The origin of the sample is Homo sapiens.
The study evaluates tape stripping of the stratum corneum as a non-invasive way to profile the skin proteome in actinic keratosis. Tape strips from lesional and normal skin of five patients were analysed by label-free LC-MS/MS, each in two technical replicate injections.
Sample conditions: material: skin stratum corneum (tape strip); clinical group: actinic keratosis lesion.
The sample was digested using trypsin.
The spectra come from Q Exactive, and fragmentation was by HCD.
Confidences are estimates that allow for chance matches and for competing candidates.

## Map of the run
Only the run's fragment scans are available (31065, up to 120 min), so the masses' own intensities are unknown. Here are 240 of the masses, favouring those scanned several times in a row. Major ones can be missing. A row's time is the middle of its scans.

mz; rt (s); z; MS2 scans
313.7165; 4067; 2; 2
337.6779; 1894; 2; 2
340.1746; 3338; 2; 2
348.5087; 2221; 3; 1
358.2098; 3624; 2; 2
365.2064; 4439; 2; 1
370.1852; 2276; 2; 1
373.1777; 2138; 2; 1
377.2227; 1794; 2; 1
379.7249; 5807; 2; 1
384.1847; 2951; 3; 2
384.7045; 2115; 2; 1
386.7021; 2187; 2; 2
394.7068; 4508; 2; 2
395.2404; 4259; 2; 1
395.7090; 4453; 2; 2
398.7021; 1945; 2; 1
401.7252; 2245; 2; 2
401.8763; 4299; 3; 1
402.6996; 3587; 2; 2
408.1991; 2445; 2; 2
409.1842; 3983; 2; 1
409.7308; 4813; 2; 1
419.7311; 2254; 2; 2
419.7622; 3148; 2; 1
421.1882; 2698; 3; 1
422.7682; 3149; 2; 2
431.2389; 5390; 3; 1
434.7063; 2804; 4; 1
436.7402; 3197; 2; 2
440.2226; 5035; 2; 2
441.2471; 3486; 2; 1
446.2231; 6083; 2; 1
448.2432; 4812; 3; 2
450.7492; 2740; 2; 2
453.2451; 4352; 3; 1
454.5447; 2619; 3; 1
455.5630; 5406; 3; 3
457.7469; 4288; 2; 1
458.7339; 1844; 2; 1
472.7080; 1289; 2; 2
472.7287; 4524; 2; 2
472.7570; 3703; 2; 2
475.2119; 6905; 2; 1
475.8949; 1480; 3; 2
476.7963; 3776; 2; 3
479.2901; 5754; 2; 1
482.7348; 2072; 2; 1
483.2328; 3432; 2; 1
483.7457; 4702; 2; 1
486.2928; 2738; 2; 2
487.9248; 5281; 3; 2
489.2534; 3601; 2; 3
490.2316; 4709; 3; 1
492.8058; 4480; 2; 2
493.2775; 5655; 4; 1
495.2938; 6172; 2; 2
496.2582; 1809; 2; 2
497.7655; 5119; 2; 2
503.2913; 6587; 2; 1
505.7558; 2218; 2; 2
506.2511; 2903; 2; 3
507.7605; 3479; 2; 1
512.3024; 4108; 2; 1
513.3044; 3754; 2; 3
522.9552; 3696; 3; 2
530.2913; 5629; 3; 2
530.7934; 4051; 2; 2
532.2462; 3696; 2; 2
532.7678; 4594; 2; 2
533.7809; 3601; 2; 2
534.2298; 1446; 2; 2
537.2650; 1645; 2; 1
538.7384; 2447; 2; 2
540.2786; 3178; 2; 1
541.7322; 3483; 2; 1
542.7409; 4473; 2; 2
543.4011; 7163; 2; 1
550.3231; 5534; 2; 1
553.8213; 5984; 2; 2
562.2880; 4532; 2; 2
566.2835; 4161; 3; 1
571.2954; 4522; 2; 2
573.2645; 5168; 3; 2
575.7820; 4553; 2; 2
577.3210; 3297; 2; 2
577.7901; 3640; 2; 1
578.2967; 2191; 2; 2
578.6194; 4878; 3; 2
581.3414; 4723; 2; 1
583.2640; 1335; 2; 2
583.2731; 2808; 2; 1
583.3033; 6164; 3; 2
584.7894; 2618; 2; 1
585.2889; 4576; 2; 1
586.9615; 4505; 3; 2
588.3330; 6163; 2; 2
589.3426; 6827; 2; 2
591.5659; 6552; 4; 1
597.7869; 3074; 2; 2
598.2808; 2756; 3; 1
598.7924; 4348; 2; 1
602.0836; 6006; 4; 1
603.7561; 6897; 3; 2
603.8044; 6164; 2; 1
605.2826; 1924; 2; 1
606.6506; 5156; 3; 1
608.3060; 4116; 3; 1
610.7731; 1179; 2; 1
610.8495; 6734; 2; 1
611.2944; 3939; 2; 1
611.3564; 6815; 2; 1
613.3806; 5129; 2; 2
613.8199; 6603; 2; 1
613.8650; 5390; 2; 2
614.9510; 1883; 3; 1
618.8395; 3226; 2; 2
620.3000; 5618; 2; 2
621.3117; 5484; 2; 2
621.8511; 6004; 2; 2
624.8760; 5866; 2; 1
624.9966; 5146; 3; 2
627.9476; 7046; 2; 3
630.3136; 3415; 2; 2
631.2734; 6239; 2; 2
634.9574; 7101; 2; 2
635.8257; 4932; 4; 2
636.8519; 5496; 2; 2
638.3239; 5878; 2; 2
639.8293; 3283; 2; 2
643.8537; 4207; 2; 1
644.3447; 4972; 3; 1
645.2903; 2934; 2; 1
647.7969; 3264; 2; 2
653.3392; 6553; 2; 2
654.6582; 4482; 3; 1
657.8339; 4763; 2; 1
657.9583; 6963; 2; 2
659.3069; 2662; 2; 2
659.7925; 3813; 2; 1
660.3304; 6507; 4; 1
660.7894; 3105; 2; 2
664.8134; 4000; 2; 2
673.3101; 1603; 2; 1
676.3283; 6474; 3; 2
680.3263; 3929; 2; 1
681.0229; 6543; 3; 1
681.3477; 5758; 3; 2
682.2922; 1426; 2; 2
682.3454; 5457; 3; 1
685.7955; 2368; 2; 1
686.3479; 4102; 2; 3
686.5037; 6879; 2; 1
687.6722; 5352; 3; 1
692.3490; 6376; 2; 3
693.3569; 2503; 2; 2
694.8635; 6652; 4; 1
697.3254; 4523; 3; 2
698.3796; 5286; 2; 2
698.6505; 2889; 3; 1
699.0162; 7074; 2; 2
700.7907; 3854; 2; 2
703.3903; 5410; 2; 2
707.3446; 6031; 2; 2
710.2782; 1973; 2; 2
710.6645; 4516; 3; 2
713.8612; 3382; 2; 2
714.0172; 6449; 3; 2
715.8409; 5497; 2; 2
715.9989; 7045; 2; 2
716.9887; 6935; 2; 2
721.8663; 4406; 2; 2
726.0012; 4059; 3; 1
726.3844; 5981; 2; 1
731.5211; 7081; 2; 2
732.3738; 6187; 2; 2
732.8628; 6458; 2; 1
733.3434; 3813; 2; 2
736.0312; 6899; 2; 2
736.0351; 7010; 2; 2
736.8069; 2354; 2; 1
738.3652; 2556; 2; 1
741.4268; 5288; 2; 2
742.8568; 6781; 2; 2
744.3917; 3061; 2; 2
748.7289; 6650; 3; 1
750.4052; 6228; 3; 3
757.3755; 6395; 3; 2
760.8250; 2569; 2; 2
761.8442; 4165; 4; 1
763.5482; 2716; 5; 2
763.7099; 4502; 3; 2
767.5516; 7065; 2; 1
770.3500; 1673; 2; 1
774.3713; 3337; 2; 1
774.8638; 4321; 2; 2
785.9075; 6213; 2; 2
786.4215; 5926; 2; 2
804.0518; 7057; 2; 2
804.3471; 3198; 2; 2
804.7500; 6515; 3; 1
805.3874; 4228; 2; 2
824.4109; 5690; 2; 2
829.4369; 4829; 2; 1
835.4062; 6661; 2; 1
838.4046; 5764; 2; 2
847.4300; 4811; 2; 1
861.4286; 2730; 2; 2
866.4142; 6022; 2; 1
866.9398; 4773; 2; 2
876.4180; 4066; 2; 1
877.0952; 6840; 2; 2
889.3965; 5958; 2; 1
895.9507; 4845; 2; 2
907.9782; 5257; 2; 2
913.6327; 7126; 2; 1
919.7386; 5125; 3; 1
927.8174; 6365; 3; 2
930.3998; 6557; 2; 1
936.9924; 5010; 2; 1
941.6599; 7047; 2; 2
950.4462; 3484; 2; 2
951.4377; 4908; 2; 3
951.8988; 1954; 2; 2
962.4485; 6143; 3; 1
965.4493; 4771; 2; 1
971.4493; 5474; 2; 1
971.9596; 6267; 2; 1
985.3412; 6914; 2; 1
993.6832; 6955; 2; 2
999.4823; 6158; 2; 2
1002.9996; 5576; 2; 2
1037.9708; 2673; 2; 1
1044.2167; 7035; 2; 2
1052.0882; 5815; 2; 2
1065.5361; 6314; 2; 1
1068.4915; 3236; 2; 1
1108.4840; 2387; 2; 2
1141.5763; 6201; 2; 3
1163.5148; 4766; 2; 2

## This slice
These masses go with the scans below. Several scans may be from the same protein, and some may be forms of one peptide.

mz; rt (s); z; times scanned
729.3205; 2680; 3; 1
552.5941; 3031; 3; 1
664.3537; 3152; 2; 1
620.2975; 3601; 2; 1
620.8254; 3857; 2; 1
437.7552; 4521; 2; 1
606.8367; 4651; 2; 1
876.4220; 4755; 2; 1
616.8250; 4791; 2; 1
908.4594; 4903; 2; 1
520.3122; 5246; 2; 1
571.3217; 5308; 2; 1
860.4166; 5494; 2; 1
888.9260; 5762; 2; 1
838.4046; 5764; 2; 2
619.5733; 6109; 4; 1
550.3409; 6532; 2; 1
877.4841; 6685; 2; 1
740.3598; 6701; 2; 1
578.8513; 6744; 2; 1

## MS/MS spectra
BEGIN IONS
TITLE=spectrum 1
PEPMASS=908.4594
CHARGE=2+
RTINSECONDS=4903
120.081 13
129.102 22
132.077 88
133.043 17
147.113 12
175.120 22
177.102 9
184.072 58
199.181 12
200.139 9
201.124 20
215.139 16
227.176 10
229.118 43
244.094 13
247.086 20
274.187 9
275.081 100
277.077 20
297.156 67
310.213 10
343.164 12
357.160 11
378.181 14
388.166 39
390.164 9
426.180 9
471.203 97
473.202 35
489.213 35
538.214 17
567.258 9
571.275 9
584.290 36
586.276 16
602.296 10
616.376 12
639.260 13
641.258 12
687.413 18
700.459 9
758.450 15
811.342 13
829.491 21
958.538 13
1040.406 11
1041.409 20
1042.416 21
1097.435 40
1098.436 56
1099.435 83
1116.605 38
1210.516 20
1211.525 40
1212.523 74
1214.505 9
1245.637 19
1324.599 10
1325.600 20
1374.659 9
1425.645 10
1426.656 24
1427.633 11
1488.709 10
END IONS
Labelled peaks: 175.120 y1 +R | 274.187 y2 +V | 616.376 y6 | 687.413 y7 +A | 758.450 y8 +A | 829.491 y9 +A | 958.538 y10 +E | 1116.605 y12 +GT | 1245.637 y13 +E | 1374.659 y14 +E | 1488.709 y15 +N | 229.118 b2 +VE | 571.275 b5 +VNE | 1425.645 b15-18 | 1426.656 b15-17 | 201.124 a2
Call: VEVNEEGTEAAAATAVVR
P(correct): 99%

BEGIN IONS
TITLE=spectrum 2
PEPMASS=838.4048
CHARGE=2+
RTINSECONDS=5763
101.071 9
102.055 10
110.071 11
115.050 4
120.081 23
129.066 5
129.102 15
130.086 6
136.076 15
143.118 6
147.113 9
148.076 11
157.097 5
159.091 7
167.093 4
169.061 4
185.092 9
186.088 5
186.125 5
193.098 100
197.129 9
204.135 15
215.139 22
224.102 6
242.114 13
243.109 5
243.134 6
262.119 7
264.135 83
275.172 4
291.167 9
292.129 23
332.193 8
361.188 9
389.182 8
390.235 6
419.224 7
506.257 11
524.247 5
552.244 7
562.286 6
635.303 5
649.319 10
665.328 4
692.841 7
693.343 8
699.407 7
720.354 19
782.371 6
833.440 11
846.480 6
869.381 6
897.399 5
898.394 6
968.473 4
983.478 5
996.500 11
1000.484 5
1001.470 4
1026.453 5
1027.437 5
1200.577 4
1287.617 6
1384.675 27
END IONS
Labelled peaks: 147.113 y1 +K | 204.135 y2 +G | 291.167 y3 +S | 390.235 y4 +V | 562.286 y6 +GD | 649.319 y7 +S | 720.354 y8 +A | 833.440 y9 +I | 996.500 y10 +Y | 1287.617 y13 +SGF | 1384.675 y14 +P | 692.841 y14^2 | 292.129 b2 +[+57.0215]-YA | 389.182 b3 +P | 129.102 y1-18 | 130.086 y1-17 | 186.125 y2-18 | 193.098 a1 | 264.135 a2 | 361.188 a3 | 157.097 int(PS-28) | 185.092 int(PS) | 224.102 int(PSG-18) | 242.114 int(PSG) | 552.244 int(PSGFY) | 665.328 int(PSGFYI) | 120.081 imm. F | 136.076 imm. Y | 693.343 y14^2 13C
Call: [+57.0215]-YAPSGFYIASGDVSGK
P(correct): 70%

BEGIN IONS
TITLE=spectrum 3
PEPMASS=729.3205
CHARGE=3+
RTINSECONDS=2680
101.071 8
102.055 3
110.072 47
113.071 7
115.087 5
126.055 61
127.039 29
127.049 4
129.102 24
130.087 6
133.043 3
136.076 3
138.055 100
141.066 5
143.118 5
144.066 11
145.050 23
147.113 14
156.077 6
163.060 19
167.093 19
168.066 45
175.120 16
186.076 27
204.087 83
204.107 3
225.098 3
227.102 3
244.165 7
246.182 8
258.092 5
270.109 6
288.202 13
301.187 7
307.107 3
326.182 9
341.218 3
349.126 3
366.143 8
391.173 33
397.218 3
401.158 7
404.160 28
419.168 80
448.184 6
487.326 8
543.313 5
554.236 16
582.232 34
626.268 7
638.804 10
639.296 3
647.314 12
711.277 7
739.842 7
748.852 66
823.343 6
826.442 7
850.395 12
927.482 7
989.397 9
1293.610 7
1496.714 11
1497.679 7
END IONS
Labelled peaks: 147.113 y1 +K | 246.182 y2 +V | 487.326 y4 +IQ | 244.165 y4^2 | 826.442 y7 +HSD | 927.482 y8 +T | 404.160 b7^2 | 129.102 y1-18 | 130.087 y1-17 | 349.126 b3-18 | 138.055 HexNAc fragment | 144.066 HexNAc fragment | 168.066 HexNAc-2H2O | 186.076 HexNAc-H2O | 204.087 HexNAc | 366.143 HexHexNAc | 647.314 Y0^2 | 748.852 Y1^2 | 850.395 Y2^2 | 1293.610 Y0 | 1496.714 Y1 | 225.098 int(HS) | 341.218 int(IQV) | 101.071 imm. Q | 110.072 imm. H
Call: DN[+892.3172]HTHSDIQVK
P(correct): 90%

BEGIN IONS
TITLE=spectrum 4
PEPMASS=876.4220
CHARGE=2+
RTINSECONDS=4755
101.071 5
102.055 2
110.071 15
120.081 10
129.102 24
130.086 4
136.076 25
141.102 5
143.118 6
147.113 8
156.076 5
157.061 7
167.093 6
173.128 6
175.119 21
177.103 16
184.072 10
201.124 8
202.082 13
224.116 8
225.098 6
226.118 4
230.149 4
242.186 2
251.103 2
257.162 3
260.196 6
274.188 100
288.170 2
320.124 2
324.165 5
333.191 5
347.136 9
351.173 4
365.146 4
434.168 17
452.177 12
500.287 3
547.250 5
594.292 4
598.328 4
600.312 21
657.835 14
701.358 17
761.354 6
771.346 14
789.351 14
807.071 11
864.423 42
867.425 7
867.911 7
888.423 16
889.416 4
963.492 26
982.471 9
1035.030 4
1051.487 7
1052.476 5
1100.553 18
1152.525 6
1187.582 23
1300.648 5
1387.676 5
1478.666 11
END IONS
Labelled peaks: 175.119 y1 +R | 274.188 y2 +V | 600.312 y5 +PND | 701.358 y6 +T | 864.423 y7 +Y | 963.492 y8 +V | 1100.553 y9 +H | 1187.582 y10 +S | 594.292 y10^2 | 202.082 b2 +[+57.0215]-GS | 365.146 b3 +Y | 452.177 b4 +S | 789.351 b7 +LSH | 888.423 b8 +V | 1051.487 b9 +Y | 1152.525 b10 +T | 1478.666 b13 +PND | 257.162 y2-17 | 184.072 b2-18 | 347.136 b3-18 | 434.168 b4-18 | 547.250 b5-18 | 771.346 b7-18 | 761.354 a7 | 867.425 parent-18^2 | 867.911 parent-17^2 | 173.128 int(SL-28) | 201.124 int(SL) | 225.098 int(SH) | 251.103 int(SY) | 324.165 int(SHV) | 110.071 imm. H | 136.076 imm. Y
Call: [+57.0215]-GSYSLSHVYTPNDVR
P(correct): 70%

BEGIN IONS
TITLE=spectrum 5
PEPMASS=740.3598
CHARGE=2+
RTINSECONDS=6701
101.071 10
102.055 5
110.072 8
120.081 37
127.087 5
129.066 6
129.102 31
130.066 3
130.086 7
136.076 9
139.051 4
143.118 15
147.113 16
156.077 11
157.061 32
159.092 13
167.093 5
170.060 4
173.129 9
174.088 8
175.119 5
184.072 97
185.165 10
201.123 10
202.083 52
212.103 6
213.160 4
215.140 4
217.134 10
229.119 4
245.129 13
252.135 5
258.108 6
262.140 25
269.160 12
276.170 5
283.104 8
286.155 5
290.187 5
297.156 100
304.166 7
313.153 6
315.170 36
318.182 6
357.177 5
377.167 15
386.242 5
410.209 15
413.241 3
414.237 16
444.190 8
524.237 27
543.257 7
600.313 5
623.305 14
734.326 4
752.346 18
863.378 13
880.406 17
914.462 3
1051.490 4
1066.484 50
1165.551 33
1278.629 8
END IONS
Labelled peaks: 147.113 y1 +K | 262.140 y2 +D | 377.167 y3 +D | 524.237 y4 +F | 623.305 y5 +V | 752.346 y6 +E | 880.406 y7 +Q | 1066.484 y8 +W | 1165.551 y9 +V | 1278.629 y10 +I | 202.083 b2 +[+57.0215]-GS | 315.170 b3 +I | 414.237 b4 +V | 600.313 b5 +W | 129.102 y1-18 | 130.086 y1-17 | 863.378 y7-17 | 184.072 b2-18 | 297.156 b3-18 | 174.088 a2 | 386.242 a4 | 173.129 int(SI-28) | 185.165 int(IV-28) | 201.123 int(SI) | 213.160 int(IV) | 229.119 int(EV) | 258.108 int(QE) | 286.155 int(VW) | 357.177 int(QEV) | 444.190 int(WQE) | 543.257 int(VWQE) | 101.071 imm. Q | 102.055 imm. E | 120.081 imm. F | 159.092 imm. W
Call: [+57.0215]-GSIVWQEVFDDK
P(correct): 75%

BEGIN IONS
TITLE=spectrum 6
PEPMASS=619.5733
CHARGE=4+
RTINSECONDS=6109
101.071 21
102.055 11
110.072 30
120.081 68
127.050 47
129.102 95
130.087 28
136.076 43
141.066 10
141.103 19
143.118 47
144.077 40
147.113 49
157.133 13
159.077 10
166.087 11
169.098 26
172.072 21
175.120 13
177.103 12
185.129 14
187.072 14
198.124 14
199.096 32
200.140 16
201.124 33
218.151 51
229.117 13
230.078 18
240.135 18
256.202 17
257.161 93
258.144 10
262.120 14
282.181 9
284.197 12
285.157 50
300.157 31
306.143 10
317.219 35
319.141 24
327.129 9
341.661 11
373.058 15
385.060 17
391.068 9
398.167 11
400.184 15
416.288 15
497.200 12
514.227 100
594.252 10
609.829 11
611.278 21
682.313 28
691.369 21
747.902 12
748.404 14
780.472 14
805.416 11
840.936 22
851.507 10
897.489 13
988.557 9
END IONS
Labelled peaks: 147.113 y1 +K | 218.151 y2 +A | 317.219 y3 +V | 416.288 y4 +V | 780.472 y7 +HQV | 851.507 y8 +A | 988.557 y9 +H | 609.829 y11^2 +TE | 691.369 y12^2 +Y | 747.902 y13^2 +I | 805.416 y14^2 +D | 840.936 y15^2 +A | 897.489 y16^2 +L | 172.072 b1 +[+57.0215]-N | 285.157 b2 +I | 400.184 b3 +D | 514.227 b4 +N | 611.278 b5 +P | 682.313 b6 +A | 129.102 y1-18 | 130.087 y1-17 | 200.140 y2-18 | 201.124 y2-17 | 497.200 b4-17 | 594.252 b5-17 | 144.077 a1 | 257.161 a2 | 141.103 int(PA-28) | 157.133 int(AL-28) | 159.077 int(AD-28) | 169.098 int(PA) | 185.129 int(AL) | 187.072 int(AD) | 229.117 int(ID) | 230.078 int(DN) | 282.181 int(PAL) | 300.157 int(LAD) | 327.129 int(DNP) | 398.167 int(DNPA) | 101.071 imm. Q | 102.055 imm. E | 110.072 imm. H | 136.076 imm. Y | 748.404 y13^2 13C
Call: [+57.0215]-NIDNPALADIYTEHAHQVVVAK
P(correct): 90%

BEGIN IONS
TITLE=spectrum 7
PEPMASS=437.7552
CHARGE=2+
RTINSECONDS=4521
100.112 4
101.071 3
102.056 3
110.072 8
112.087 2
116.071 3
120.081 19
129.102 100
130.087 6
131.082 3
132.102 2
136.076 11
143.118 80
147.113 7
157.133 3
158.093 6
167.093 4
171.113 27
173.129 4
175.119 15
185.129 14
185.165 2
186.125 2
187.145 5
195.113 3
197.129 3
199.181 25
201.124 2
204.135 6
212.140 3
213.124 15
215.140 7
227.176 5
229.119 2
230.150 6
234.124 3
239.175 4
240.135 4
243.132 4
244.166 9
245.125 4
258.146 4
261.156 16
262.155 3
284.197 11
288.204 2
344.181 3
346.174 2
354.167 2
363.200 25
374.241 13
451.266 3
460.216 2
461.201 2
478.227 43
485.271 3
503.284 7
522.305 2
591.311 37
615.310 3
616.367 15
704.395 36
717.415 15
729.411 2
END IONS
Labelled peaks: 175.119 y1 +R | 262.155 y2 +S | 363.200 y3 +T | 478.227 y4 +D | 591.311 y5 +I | 704.395 y6 +L | 171.113 b2 +GI | 284.197 b3 +L | 158.093 y1-17 | 245.125 y2-17 | 346.174 y3-17 | 460.216 y4-18 | 461.201 y4-17 | 143.118 a2 | 199.181 int(IL-28) | 201.124 int(ID-28) | 227.176 int(IL) | 229.119 int(ID) | 112.087 imm. R-17
Call: GILIDTSR
P(correct): 75%
Not ruled out: GLLLDTSR (confidence 20%)
I/L variants: identical fragment masses.

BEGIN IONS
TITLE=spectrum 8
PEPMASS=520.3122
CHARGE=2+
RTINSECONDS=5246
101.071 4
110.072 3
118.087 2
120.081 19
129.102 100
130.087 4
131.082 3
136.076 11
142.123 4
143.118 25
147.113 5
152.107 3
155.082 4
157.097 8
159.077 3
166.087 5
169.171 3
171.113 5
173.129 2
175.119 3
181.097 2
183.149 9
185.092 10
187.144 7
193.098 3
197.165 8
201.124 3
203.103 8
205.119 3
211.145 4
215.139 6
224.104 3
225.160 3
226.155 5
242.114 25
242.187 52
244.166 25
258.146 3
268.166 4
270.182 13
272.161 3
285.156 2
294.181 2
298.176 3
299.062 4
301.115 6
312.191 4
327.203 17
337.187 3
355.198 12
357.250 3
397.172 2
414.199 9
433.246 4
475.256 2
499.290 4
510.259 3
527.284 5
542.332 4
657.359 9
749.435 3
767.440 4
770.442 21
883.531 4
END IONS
Labelled peaks: 147.113 y1 +K | 244.166 y2 +P | 357.250 y3 +L | 657.359 y6 +GNE | 770.442 y7 +L | 883.531 y8 +I | 157.097 b1 +[+57.0215]-V | 270.182 b2 +I | 130.087 y1-17 | 226.155 y2-18 | 129.102 a1 | 242.187 a2 | 143.118 int(LG-28) | 171.113 int(LG) | 183.149 int(LP-28) | 211.145 int(LP) | 285.156 int(LGN) | 301.115 int(GNE) | 414.199 int(LGNE)
Call: [+57.0215]-VILGNELPK
P(correct): 90%

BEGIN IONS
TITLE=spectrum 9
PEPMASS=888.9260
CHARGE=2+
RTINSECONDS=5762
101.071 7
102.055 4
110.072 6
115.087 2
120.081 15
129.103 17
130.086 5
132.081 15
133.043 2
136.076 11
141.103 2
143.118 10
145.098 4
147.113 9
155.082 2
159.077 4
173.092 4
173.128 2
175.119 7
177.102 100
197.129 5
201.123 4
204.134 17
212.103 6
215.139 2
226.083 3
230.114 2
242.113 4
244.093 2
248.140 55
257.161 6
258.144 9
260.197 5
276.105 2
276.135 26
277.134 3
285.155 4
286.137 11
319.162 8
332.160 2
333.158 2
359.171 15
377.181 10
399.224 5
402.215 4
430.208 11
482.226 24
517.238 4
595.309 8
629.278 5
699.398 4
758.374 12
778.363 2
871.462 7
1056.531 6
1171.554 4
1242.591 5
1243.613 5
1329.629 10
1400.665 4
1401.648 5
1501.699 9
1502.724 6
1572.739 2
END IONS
Labelled peaks: 147.113 y1 +K | 204.134 y2 +G | 319.162 y3 +D | 482.226 y4 +Y | 595.309 y5 +I | 758.374 y6 +Y | 871.462 y7 +I | 1056.531 y9 +GQ | 1171.554 y10 +D | 1242.591 y11 +A | 1329.629 y12 +S | 1400.665 y13 +A | 1501.699 y14 +T | 1572.739 y15 +A | 276.135 b2 +[+57.0215]-FA | 377.181 b3 +T | 129.103 y1-18 | 130.086 y1-17 | 778.363 y15-17^2 | 359.171 b3-18 | 430.208 b4-18 | 517.238 b5-18 | 177.102 a1 | 248.140 a2 | 145.098 int(AT-28) | 155.082 int(AT-18) | 159.077 int(AS) | 173.092 int(AT) | 212.103 int(ASA-18) | 230.114 int(ASA) | 244.093 int(ADG) | 101.071 imm. Q | 120.081 imm. F | 136.076 imm. Y
Call: [+57.0215]-FATASADGQIYIYDGK
P(correct): 85%

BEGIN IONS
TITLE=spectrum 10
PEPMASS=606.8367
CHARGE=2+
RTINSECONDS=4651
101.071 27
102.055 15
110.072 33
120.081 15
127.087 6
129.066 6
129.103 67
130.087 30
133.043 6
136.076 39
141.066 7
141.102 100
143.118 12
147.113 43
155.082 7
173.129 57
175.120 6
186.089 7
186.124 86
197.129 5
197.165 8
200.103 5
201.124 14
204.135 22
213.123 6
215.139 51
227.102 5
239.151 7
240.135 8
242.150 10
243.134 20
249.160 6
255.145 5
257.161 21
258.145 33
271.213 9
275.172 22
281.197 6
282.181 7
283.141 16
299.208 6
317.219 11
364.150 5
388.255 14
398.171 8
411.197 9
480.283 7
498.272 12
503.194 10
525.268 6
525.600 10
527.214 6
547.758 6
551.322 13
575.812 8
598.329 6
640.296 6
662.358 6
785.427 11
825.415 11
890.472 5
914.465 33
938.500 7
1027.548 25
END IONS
Labelled peaks: 147.113 y1 +K | 275.172 y2 +Q | 388.255 y3 +I | 551.322 y4 +Y | 785.427 y6 +SF | 914.465 y7 +E | 1027.548 y8 +L | 186.124 b1 +[+57.0215]-K | 299.208 b2 +L | 258.145 b4^2 +ES | 662.358 b5 +F | 825.415 b6 +Y | 938.500 b7 +I | 129.103 y1-18 | 130.087 y1-17 | 257.161 y2-18 | 281.197 b2-18 | 282.181 b2-17 | 525.268 b8-17^2 | 271.213 a2 | 598.329 parent-17^2 | 364.150 int(ESF) | 398.171 int(SFY) | 527.214 int(ESFY) | 101.071 imm. Q | 102.055 imm. E | 120.081 imm. F | 136.076 imm. Y
Call: [+57.0215]-KLESFYIQK
P(correct): 85%
Not ruled out: K[+57.0215]LESFYIQK (confidence 5%)
Positional isomers that this scan does not fully resolve.

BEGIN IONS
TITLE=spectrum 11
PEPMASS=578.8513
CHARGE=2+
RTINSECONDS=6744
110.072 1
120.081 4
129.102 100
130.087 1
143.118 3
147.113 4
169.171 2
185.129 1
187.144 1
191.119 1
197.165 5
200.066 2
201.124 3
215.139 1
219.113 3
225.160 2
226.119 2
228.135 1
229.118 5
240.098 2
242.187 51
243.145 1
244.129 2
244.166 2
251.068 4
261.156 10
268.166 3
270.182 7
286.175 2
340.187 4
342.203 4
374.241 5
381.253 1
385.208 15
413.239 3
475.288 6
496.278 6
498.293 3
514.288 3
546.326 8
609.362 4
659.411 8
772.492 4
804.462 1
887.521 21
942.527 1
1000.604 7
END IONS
Labelled peaks: 147.113 y1 +K | 261.156 y2 +N | 374.241 y3 +I | 475.288 y4 +T | 546.326 y5 +A | 659.411 y6 +I | 772.492 y7 +I | 887.521 y8 +D | 1000.604 y9 +L | 270.182 b2 +[+57.0215]-VL | 385.208 b3 +D | 498.293 b4 +I | 130.087 y1-17 | 243.145 y2-18 | 244.129 y2-17 | 129.102 a1 | 242.187 a2 | 185.129 int(IA) | 187.144 int(TI-28) | 201.124 int(LD-28) | 215.139 int(TI) | 228.135 int(IN) | 229.118 int(LD) | 268.166 int(IAT-18) | 286.175 int(IAT) | 342.203 int(LDI) | 413.239 int(DIIA)
Call: [+57.0215]-VLDIIATINK
P(correct): 90%

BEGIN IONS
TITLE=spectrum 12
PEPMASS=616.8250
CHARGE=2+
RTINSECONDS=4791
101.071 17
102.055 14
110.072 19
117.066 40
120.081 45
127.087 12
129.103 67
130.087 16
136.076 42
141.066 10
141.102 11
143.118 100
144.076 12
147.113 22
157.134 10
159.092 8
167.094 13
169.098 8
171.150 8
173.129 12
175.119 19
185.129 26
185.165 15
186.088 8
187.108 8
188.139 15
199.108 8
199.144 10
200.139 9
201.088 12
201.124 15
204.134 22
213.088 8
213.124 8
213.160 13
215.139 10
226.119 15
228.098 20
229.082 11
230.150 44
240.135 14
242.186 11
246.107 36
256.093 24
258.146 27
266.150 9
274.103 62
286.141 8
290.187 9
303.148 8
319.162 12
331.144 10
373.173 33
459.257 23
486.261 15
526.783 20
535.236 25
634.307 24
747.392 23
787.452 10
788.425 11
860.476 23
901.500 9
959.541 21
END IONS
Labelled peaks: 147.113 y1 +K | 204.134 y2 +G | 319.162 y3 +D | 535.236 y5 +SE | 634.307 y6 +V | 747.392 y7 +L | 860.476 y8 +L | 959.541 y9 +V | 274.103 b2 +[+57.0215]-SE | 373.173 b3 +V | 486.261 b4 +L | 129.103 y1-18 | 130.087 y1-17 | 187.108 y2-17 | 256.093 b2-18 | 117.066 a1 | 246.107 a2 | 102.055 imm. E
Call: [+57.0215]-SEVLLVSEDGK
P(correct): 70%

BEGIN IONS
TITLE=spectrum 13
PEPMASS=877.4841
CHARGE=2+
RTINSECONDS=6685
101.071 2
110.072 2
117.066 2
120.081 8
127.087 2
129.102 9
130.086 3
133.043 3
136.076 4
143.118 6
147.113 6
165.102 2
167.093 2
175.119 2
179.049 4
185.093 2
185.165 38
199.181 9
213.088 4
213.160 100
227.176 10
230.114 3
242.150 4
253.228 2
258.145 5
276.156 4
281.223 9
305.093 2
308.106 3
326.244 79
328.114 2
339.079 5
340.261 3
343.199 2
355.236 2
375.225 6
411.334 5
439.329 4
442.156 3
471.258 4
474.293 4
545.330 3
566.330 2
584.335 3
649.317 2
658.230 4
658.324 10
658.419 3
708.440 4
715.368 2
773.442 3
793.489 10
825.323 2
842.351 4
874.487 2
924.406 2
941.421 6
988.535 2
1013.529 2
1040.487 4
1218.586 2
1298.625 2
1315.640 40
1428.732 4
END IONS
Labelled peaks: 147.113 y1 +K | 276.156 y2 +E | 375.225 y3 +V | 474.293 y4 +V | 545.330 y5 +A | 658.419 y6 +L | 773.442 y7 +D | 874.487 y8 +T | 988.535 y9 +N | 1218.586 y11 +DD | 1315.640 y12 +P | 658.324 y12^2 | 1428.732 y13 +L | 213.160 b2 +VI | 326.244 b3 +L | 439.329 b4 +L | 129.102 y1-18 | 130.086 y1-17 | 258.145 y2-18 | 1298.625 y12-17 | 649.317 y12-18^2 | 185.165 a2 | 411.334 a4 | 185.093 int(PD-28) | 199.181 int(IL-28) | 213.088 int(PD) | 227.176 int(IL) | 328.114 int(PDD) | 340.261 int(ILL) | 442.156 int(PDDN) | 658.230 int(PDDNTD)
Call: VILLPDDNTDLAVVEK
P(correct): 99%

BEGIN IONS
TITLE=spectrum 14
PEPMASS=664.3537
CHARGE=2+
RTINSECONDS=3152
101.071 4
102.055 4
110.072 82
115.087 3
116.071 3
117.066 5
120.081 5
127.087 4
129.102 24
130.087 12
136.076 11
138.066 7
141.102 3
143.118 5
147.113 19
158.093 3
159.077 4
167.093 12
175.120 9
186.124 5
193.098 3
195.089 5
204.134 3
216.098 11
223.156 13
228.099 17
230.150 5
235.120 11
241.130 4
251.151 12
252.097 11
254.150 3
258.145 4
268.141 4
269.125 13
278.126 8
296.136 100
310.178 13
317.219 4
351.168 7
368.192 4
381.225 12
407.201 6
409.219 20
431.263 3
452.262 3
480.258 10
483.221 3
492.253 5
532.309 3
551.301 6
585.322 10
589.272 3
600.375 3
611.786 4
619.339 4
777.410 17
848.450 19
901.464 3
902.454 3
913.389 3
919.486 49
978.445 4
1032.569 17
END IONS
Labelled peaks: 147.113 y1 +K | 317.219 y3 +GI | 431.263 y4 +N | 532.309 y5 +T | 619.339 y6 +S | 777.410 y8 +GT | 848.450 y9 +A | 919.486 y10 +A | 1032.569 y11 +I | 585.322 y12^2 +H | 159.077 b2 +TG | 296.136 b3 +H | 409.219 b4 +I | 480.258 b5 +A | 551.301 b6 +A | 129.102 y1-18 | 130.087 y1-17 | 902.454 y10-17 | 278.126 b3-18 | 268.141 a3 | 381.225 a4 | 452.262 a5 | 167.093 int(GH-28) | 195.089 int(GH) | 216.098 int(TN) | 223.156 int(HI-28) | 251.151 int(HI) | 110.072 imm. H
Call: TGHIAAGTSTNGIK
P(correct): 99%

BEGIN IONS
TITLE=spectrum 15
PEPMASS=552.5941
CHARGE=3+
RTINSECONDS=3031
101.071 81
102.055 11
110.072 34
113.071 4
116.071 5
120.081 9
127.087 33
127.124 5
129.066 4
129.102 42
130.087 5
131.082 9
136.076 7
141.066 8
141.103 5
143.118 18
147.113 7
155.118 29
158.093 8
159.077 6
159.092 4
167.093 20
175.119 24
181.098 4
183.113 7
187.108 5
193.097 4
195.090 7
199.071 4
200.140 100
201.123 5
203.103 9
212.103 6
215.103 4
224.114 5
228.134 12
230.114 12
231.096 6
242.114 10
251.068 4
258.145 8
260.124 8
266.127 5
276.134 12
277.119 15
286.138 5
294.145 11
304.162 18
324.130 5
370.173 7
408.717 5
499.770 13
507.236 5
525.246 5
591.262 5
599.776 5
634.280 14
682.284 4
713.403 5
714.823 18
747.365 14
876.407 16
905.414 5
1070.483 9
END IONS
Labelled peaks: 175.119 y1 +R | 304.162 y2 +E | 634.280 y5 +SNE | 747.365 y6 +L | 876.407 y7 +E | 507.236 y8^2 +H | 1070.483 y9 +G | 599.776 y10^2 +Q | 714.823 y12^2 +TE | 129.066 b1 +[+57.0215]-A | 228.134 b2 +V | 158.093 y1-17 | 591.262 y10-17^2 | 101.071 a1 | 200.140 a2 | 167.093 int(GH-28) | 183.113 int(VT-18) | 195.090 int(GH) | 201.123 int(VT) | 203.103 int(TE-28) | 231.096 int(TE) | 324.130 int(GHE) | 102.055 imm. E | 110.072 imm. H
Call: [+57.0215]-AVTEQGHELSNEER
P(correct): 80%

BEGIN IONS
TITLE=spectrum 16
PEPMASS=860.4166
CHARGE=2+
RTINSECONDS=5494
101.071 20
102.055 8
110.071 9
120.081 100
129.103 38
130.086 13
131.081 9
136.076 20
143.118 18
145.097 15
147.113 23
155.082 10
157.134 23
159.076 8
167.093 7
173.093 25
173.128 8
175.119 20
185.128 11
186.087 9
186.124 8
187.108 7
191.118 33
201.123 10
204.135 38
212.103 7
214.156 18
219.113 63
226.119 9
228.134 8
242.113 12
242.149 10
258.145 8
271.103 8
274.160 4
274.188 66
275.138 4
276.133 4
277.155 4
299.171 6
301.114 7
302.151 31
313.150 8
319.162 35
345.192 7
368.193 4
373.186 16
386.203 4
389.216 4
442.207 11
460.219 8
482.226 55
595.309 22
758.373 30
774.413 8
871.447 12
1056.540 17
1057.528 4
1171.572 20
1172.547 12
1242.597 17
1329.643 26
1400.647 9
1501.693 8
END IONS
Against scan 9, this peptide measures about 57.02 Da lighter. The peaks in common include that scan's y3, y4, y5, y6, y9, y10, y11 and y12. Moved by the same mass: scan 9's b2 to 219.113.
Labelled peaks: 147.113 y1 +K | 204.135 y2 +G | 319.162 y3 +D | 482.226 y4 +Y | 595.309 y5 +I | 758.373 y6 +Y | 1056.540 y9 +GQI | 1171.572 y10 +D | 1242.597 y11 +A | 1329.643 y12 +S | 219.113 b2 +FA | 129.103 y1-18 | 130.086 y1-17 | 186.124 y2-18 | 187.108 y2-17 | 302.151 b3-18 | 373.186 b4-18 | 460.219 b5-18 | 191.118 a2 | 131.081 int(AS-28) | 145.097 int(AT-28) | 155.082 int(AT-18) | 159.076 int(AS) | 173.093 int(AT) | 186.087 int(GQ) | 214.156 int(QI-28) | 242.149 int(QI) | 277.155 int(IY) | 299.171 int(GQI) | 301.114 int(DGQ) | 101.071 imm. Q | 120.081 imm. F | 136.076 imm. Y
Call: FATASADGQIYIYDGK
P(correct): 99%

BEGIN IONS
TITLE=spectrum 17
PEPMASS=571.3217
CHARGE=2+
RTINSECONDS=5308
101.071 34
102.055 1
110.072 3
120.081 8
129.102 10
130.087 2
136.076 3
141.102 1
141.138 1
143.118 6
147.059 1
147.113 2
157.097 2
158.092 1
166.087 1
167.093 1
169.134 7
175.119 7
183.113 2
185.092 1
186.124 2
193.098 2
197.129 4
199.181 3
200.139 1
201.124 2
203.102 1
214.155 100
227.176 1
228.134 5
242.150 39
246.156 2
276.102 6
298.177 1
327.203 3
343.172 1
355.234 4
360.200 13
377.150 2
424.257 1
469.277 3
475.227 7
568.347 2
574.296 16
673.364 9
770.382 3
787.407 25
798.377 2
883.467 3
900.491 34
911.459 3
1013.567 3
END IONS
Labelled peaks: 175.119 y1 +R | 246.156 y2 +A | 360.200 y3 +N | 475.227 y4 +D | 574.296 y5 +V | 673.364 y6 +V | 787.407 y7 +N | 900.491 y8 +L | 1013.567 y9 +L | 242.150 b2 +[+57.0215]-AL | 355.234 b3 +L | 469.277 b4 +N | 568.347 b5 +V | 158.092 y1-17 | 343.172 y3-17 | 770.382 y7-17 | 883.467 y8-17 | 101.071 a1 | 214.155 a2 | 199.181 int(LL-28) | 200.139 int(LN-28) | 227.176 int(LL) | 228.134 int(LN) | 327.203 int(LNV)
Call: [+57.0215]-ALLNVVDNAR
P(correct): 85%

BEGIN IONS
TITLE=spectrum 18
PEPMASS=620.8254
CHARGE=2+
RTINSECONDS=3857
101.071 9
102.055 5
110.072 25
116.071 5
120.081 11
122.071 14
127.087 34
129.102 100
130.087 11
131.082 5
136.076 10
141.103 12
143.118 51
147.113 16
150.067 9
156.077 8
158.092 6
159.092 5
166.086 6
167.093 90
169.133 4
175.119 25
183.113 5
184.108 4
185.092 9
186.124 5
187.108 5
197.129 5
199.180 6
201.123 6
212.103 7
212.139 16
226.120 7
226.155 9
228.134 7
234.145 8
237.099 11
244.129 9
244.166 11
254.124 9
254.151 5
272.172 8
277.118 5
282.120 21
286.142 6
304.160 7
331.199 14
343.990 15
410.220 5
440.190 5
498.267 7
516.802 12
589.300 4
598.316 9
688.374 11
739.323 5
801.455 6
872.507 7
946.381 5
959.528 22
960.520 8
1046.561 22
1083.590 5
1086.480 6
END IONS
Labelled peaks: 175.119 y1 +R | 688.374 y8 | 801.455 y9 +L | 959.528 y11 +SA | 1046.561 y12 +S | 282.120 b2 +H[+57.0215]S | 440.190 b4 +SA | 158.092 y1-17 | 167.093 a1 | 254.124 a2 | 228.134 int(LGG) | 110.072 imm. H
Call: H[+57.0215]SSALGGASLGAR
P(correct): 60%
Not ruled out: [+57.0215]-HSSALGGASLGAR (confidence 30%)
Positional isomers that this scan does not fully resolve.

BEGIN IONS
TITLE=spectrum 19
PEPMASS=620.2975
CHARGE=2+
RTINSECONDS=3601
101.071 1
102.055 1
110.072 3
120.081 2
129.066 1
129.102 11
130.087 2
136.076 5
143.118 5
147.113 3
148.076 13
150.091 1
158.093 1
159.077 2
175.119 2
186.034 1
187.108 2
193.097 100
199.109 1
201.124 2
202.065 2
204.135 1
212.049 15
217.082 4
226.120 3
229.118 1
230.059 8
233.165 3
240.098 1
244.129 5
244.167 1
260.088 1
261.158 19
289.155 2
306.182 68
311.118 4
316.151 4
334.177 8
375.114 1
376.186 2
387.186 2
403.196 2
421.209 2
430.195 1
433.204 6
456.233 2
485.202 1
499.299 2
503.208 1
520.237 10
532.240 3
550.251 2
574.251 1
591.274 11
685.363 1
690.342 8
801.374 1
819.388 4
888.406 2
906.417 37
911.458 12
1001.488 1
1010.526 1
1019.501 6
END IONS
Labelled peaks: 147.113 y1 +K | 261.158 y2 +N | 376.186 y3 +D | 433.204 y4 +G | 520.237 y5 +S | 591.274 y6 +A | 690.342 y7 +V | 819.388 y8 +E | 906.417 y9 +S | 1019.501 y10 +L | 334.177 b2 +[+57.0215]-YL | 421.209 b3 +S | 550.251 b4 +E | 129.102 y1-18 | 130.087 y1-17 | 244.129 y2-17 | 503.208 y5-17 | 574.251 y6-17 | 801.374 y8-18 | 888.406 y9-18 | 1001.488 y10-18 | 403.196 b3-18 | 532.240 b4-18 | 193.097 a1 | 306.182 a2 | 159.077 int(AS) | 201.124 int(LS) | 217.082 int(SE) | 229.118 int(EV) | 260.088 int(SGD) | 316.151 int(SEV) | 387.186 int(SEVA) | 102.055 imm. E | 136.076 imm. Y
Call: [+57.0215]-YLSEVASGDNK
P(correct): 85%

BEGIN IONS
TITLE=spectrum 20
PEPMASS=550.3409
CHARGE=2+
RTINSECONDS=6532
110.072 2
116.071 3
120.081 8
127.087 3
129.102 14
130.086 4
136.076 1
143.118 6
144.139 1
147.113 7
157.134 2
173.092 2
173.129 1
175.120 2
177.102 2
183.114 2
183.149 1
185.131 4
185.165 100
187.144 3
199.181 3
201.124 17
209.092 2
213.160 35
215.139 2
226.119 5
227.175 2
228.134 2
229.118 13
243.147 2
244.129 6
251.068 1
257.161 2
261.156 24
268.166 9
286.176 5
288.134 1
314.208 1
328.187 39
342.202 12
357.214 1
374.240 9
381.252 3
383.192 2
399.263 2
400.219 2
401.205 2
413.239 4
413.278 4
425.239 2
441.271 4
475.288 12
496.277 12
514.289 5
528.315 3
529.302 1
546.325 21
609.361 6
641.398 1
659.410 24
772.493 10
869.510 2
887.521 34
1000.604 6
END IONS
Against scan 11, the neutral mass is about 57.02 Da lighter. The peaks in common include that scan's y2, y3, y4, y5, y6, y7, y8 and y9. Moved by the same mass: scan 11's b2 to 213.160, b3 to 328.187, b4 to 441.271.
Labelled peaks: 147.113 y1 +K | 261.156 y2 +N | 374.240 y3 +I | 475.288 y4 +T | 546.325 y5 +A | 659.410 y6 +I | 772.493 y7 +I | 887.521 y8 +D | 1000.604 y9 +L | 213.160 b2 +VL | 328.187 b3 +D | 441.271 b4 +I | 129.102 y1-18 | 130.086 y1-17 | 243.147 y2-18 | 244.129 y2-17 | 357.214 y3-17 | 528.315 y5-18 | 529.302 y5-17 | 641.398 y6-18 | 869.510 y8-18 | 185.165 a2 | 413.278 a4 | 173.092 int(AT) | 187.144 int(TI-28) | 199.181 int(II-28) | 201.124 int(LD-28) | 215.139 int(TI) | 227.175 int(II) | 228.134 int(IN) | 229.118 int(LD) | 268.166 int(IAT-18) | 286.176 int(IAT) | 342.202 int(LDI) | 399.263 int(IIAT) | 400.219 int(ATIN) | 413.239 int(DIIA)
Call: VLDIIATINK
P(correct): 99%

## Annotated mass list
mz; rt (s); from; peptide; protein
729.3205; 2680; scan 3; DN[+892.3172]HTHSDIQVK; PLD3
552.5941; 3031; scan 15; [+57.0215]-AVTEQGHELSNEER (uncertain); YWHAB, if the peptide is right
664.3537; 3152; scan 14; TGHIAAGTSTNGIK; AGA
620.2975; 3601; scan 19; [+57.0215]-YLSEVASGDNK; YWHAB
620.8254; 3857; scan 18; H[+57.0215]SSALGGASLGAR (site uncertain); NAGK
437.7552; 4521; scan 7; GILIDTSR (I or L uncertain); HEXB (or a close relative)
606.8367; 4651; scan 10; [+57.0215]-KLESFYIQK (site uncertain); HEXB
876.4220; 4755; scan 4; [+57.0215]-GSYSLSHVYTPNDVR (uncertain); HEXB, if the peptide is right
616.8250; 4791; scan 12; [+57.0215]-SEVLLVSEDGK (uncertain); NAGK, if the peptide is right
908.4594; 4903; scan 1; VEVNEEGTEAAAATAVVR; SERPINB8
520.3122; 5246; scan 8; [+57.0215]-VILGNELPK; PSMB9
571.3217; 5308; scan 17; [+57.0215]-ALLNVVDNAR; PLD3
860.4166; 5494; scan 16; FATASADGQIYIYDGK; WDR1
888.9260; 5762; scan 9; [+57.0215]-FATASADGQIYIYDGK; WDR1
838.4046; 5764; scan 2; [+57.0215]-YAPSGFYIASGDVSGK (uncertain); WDR1, if the peptide is right
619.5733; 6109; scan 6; [+57.0215]-NIDNPALADIYTEHAHQVVVAK; WDR1
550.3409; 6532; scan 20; VLDIIATINK; HEXB
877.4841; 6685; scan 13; VILLPDDNTDLAVVEK; SERPINB8
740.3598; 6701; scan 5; [+57.0215]-GSIVWQEVFDDK (uncertain); HEXB, if the peptide is right
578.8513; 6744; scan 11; [+57.0215]-VLDIIATINK; HEXB

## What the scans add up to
- Scans 1 and 13: 2 peptides of Serpin B8 (SERPINB8, P50452). These scans cover residues 228-243 and 319-336 of its 374 residues.
- Scans 3 and 17: 2 peptides of 5'-3' exonuclease PLD3 (PLD3, Q8IV08). These scans cover residues 310-319 and 386-396 of its 490 residues.
- Scans 6, 9 and 16: 2 peptides of WD repeat-containing protein 1 (WDR1, O75083). These scans cover residues 44-65 and 204-219 of its 606 residues. Scan 2 may belong here too.
- Scans 7, 10, 11 and 20: 3 peptides of Beta-hexosaminidase subunit beta (HEXB, P07686). These scans cover residues 204-211 and 382-400 of its 556 residues. 1 of the peptides could also come from a close relative. Scans 4 and 5 may belong here too.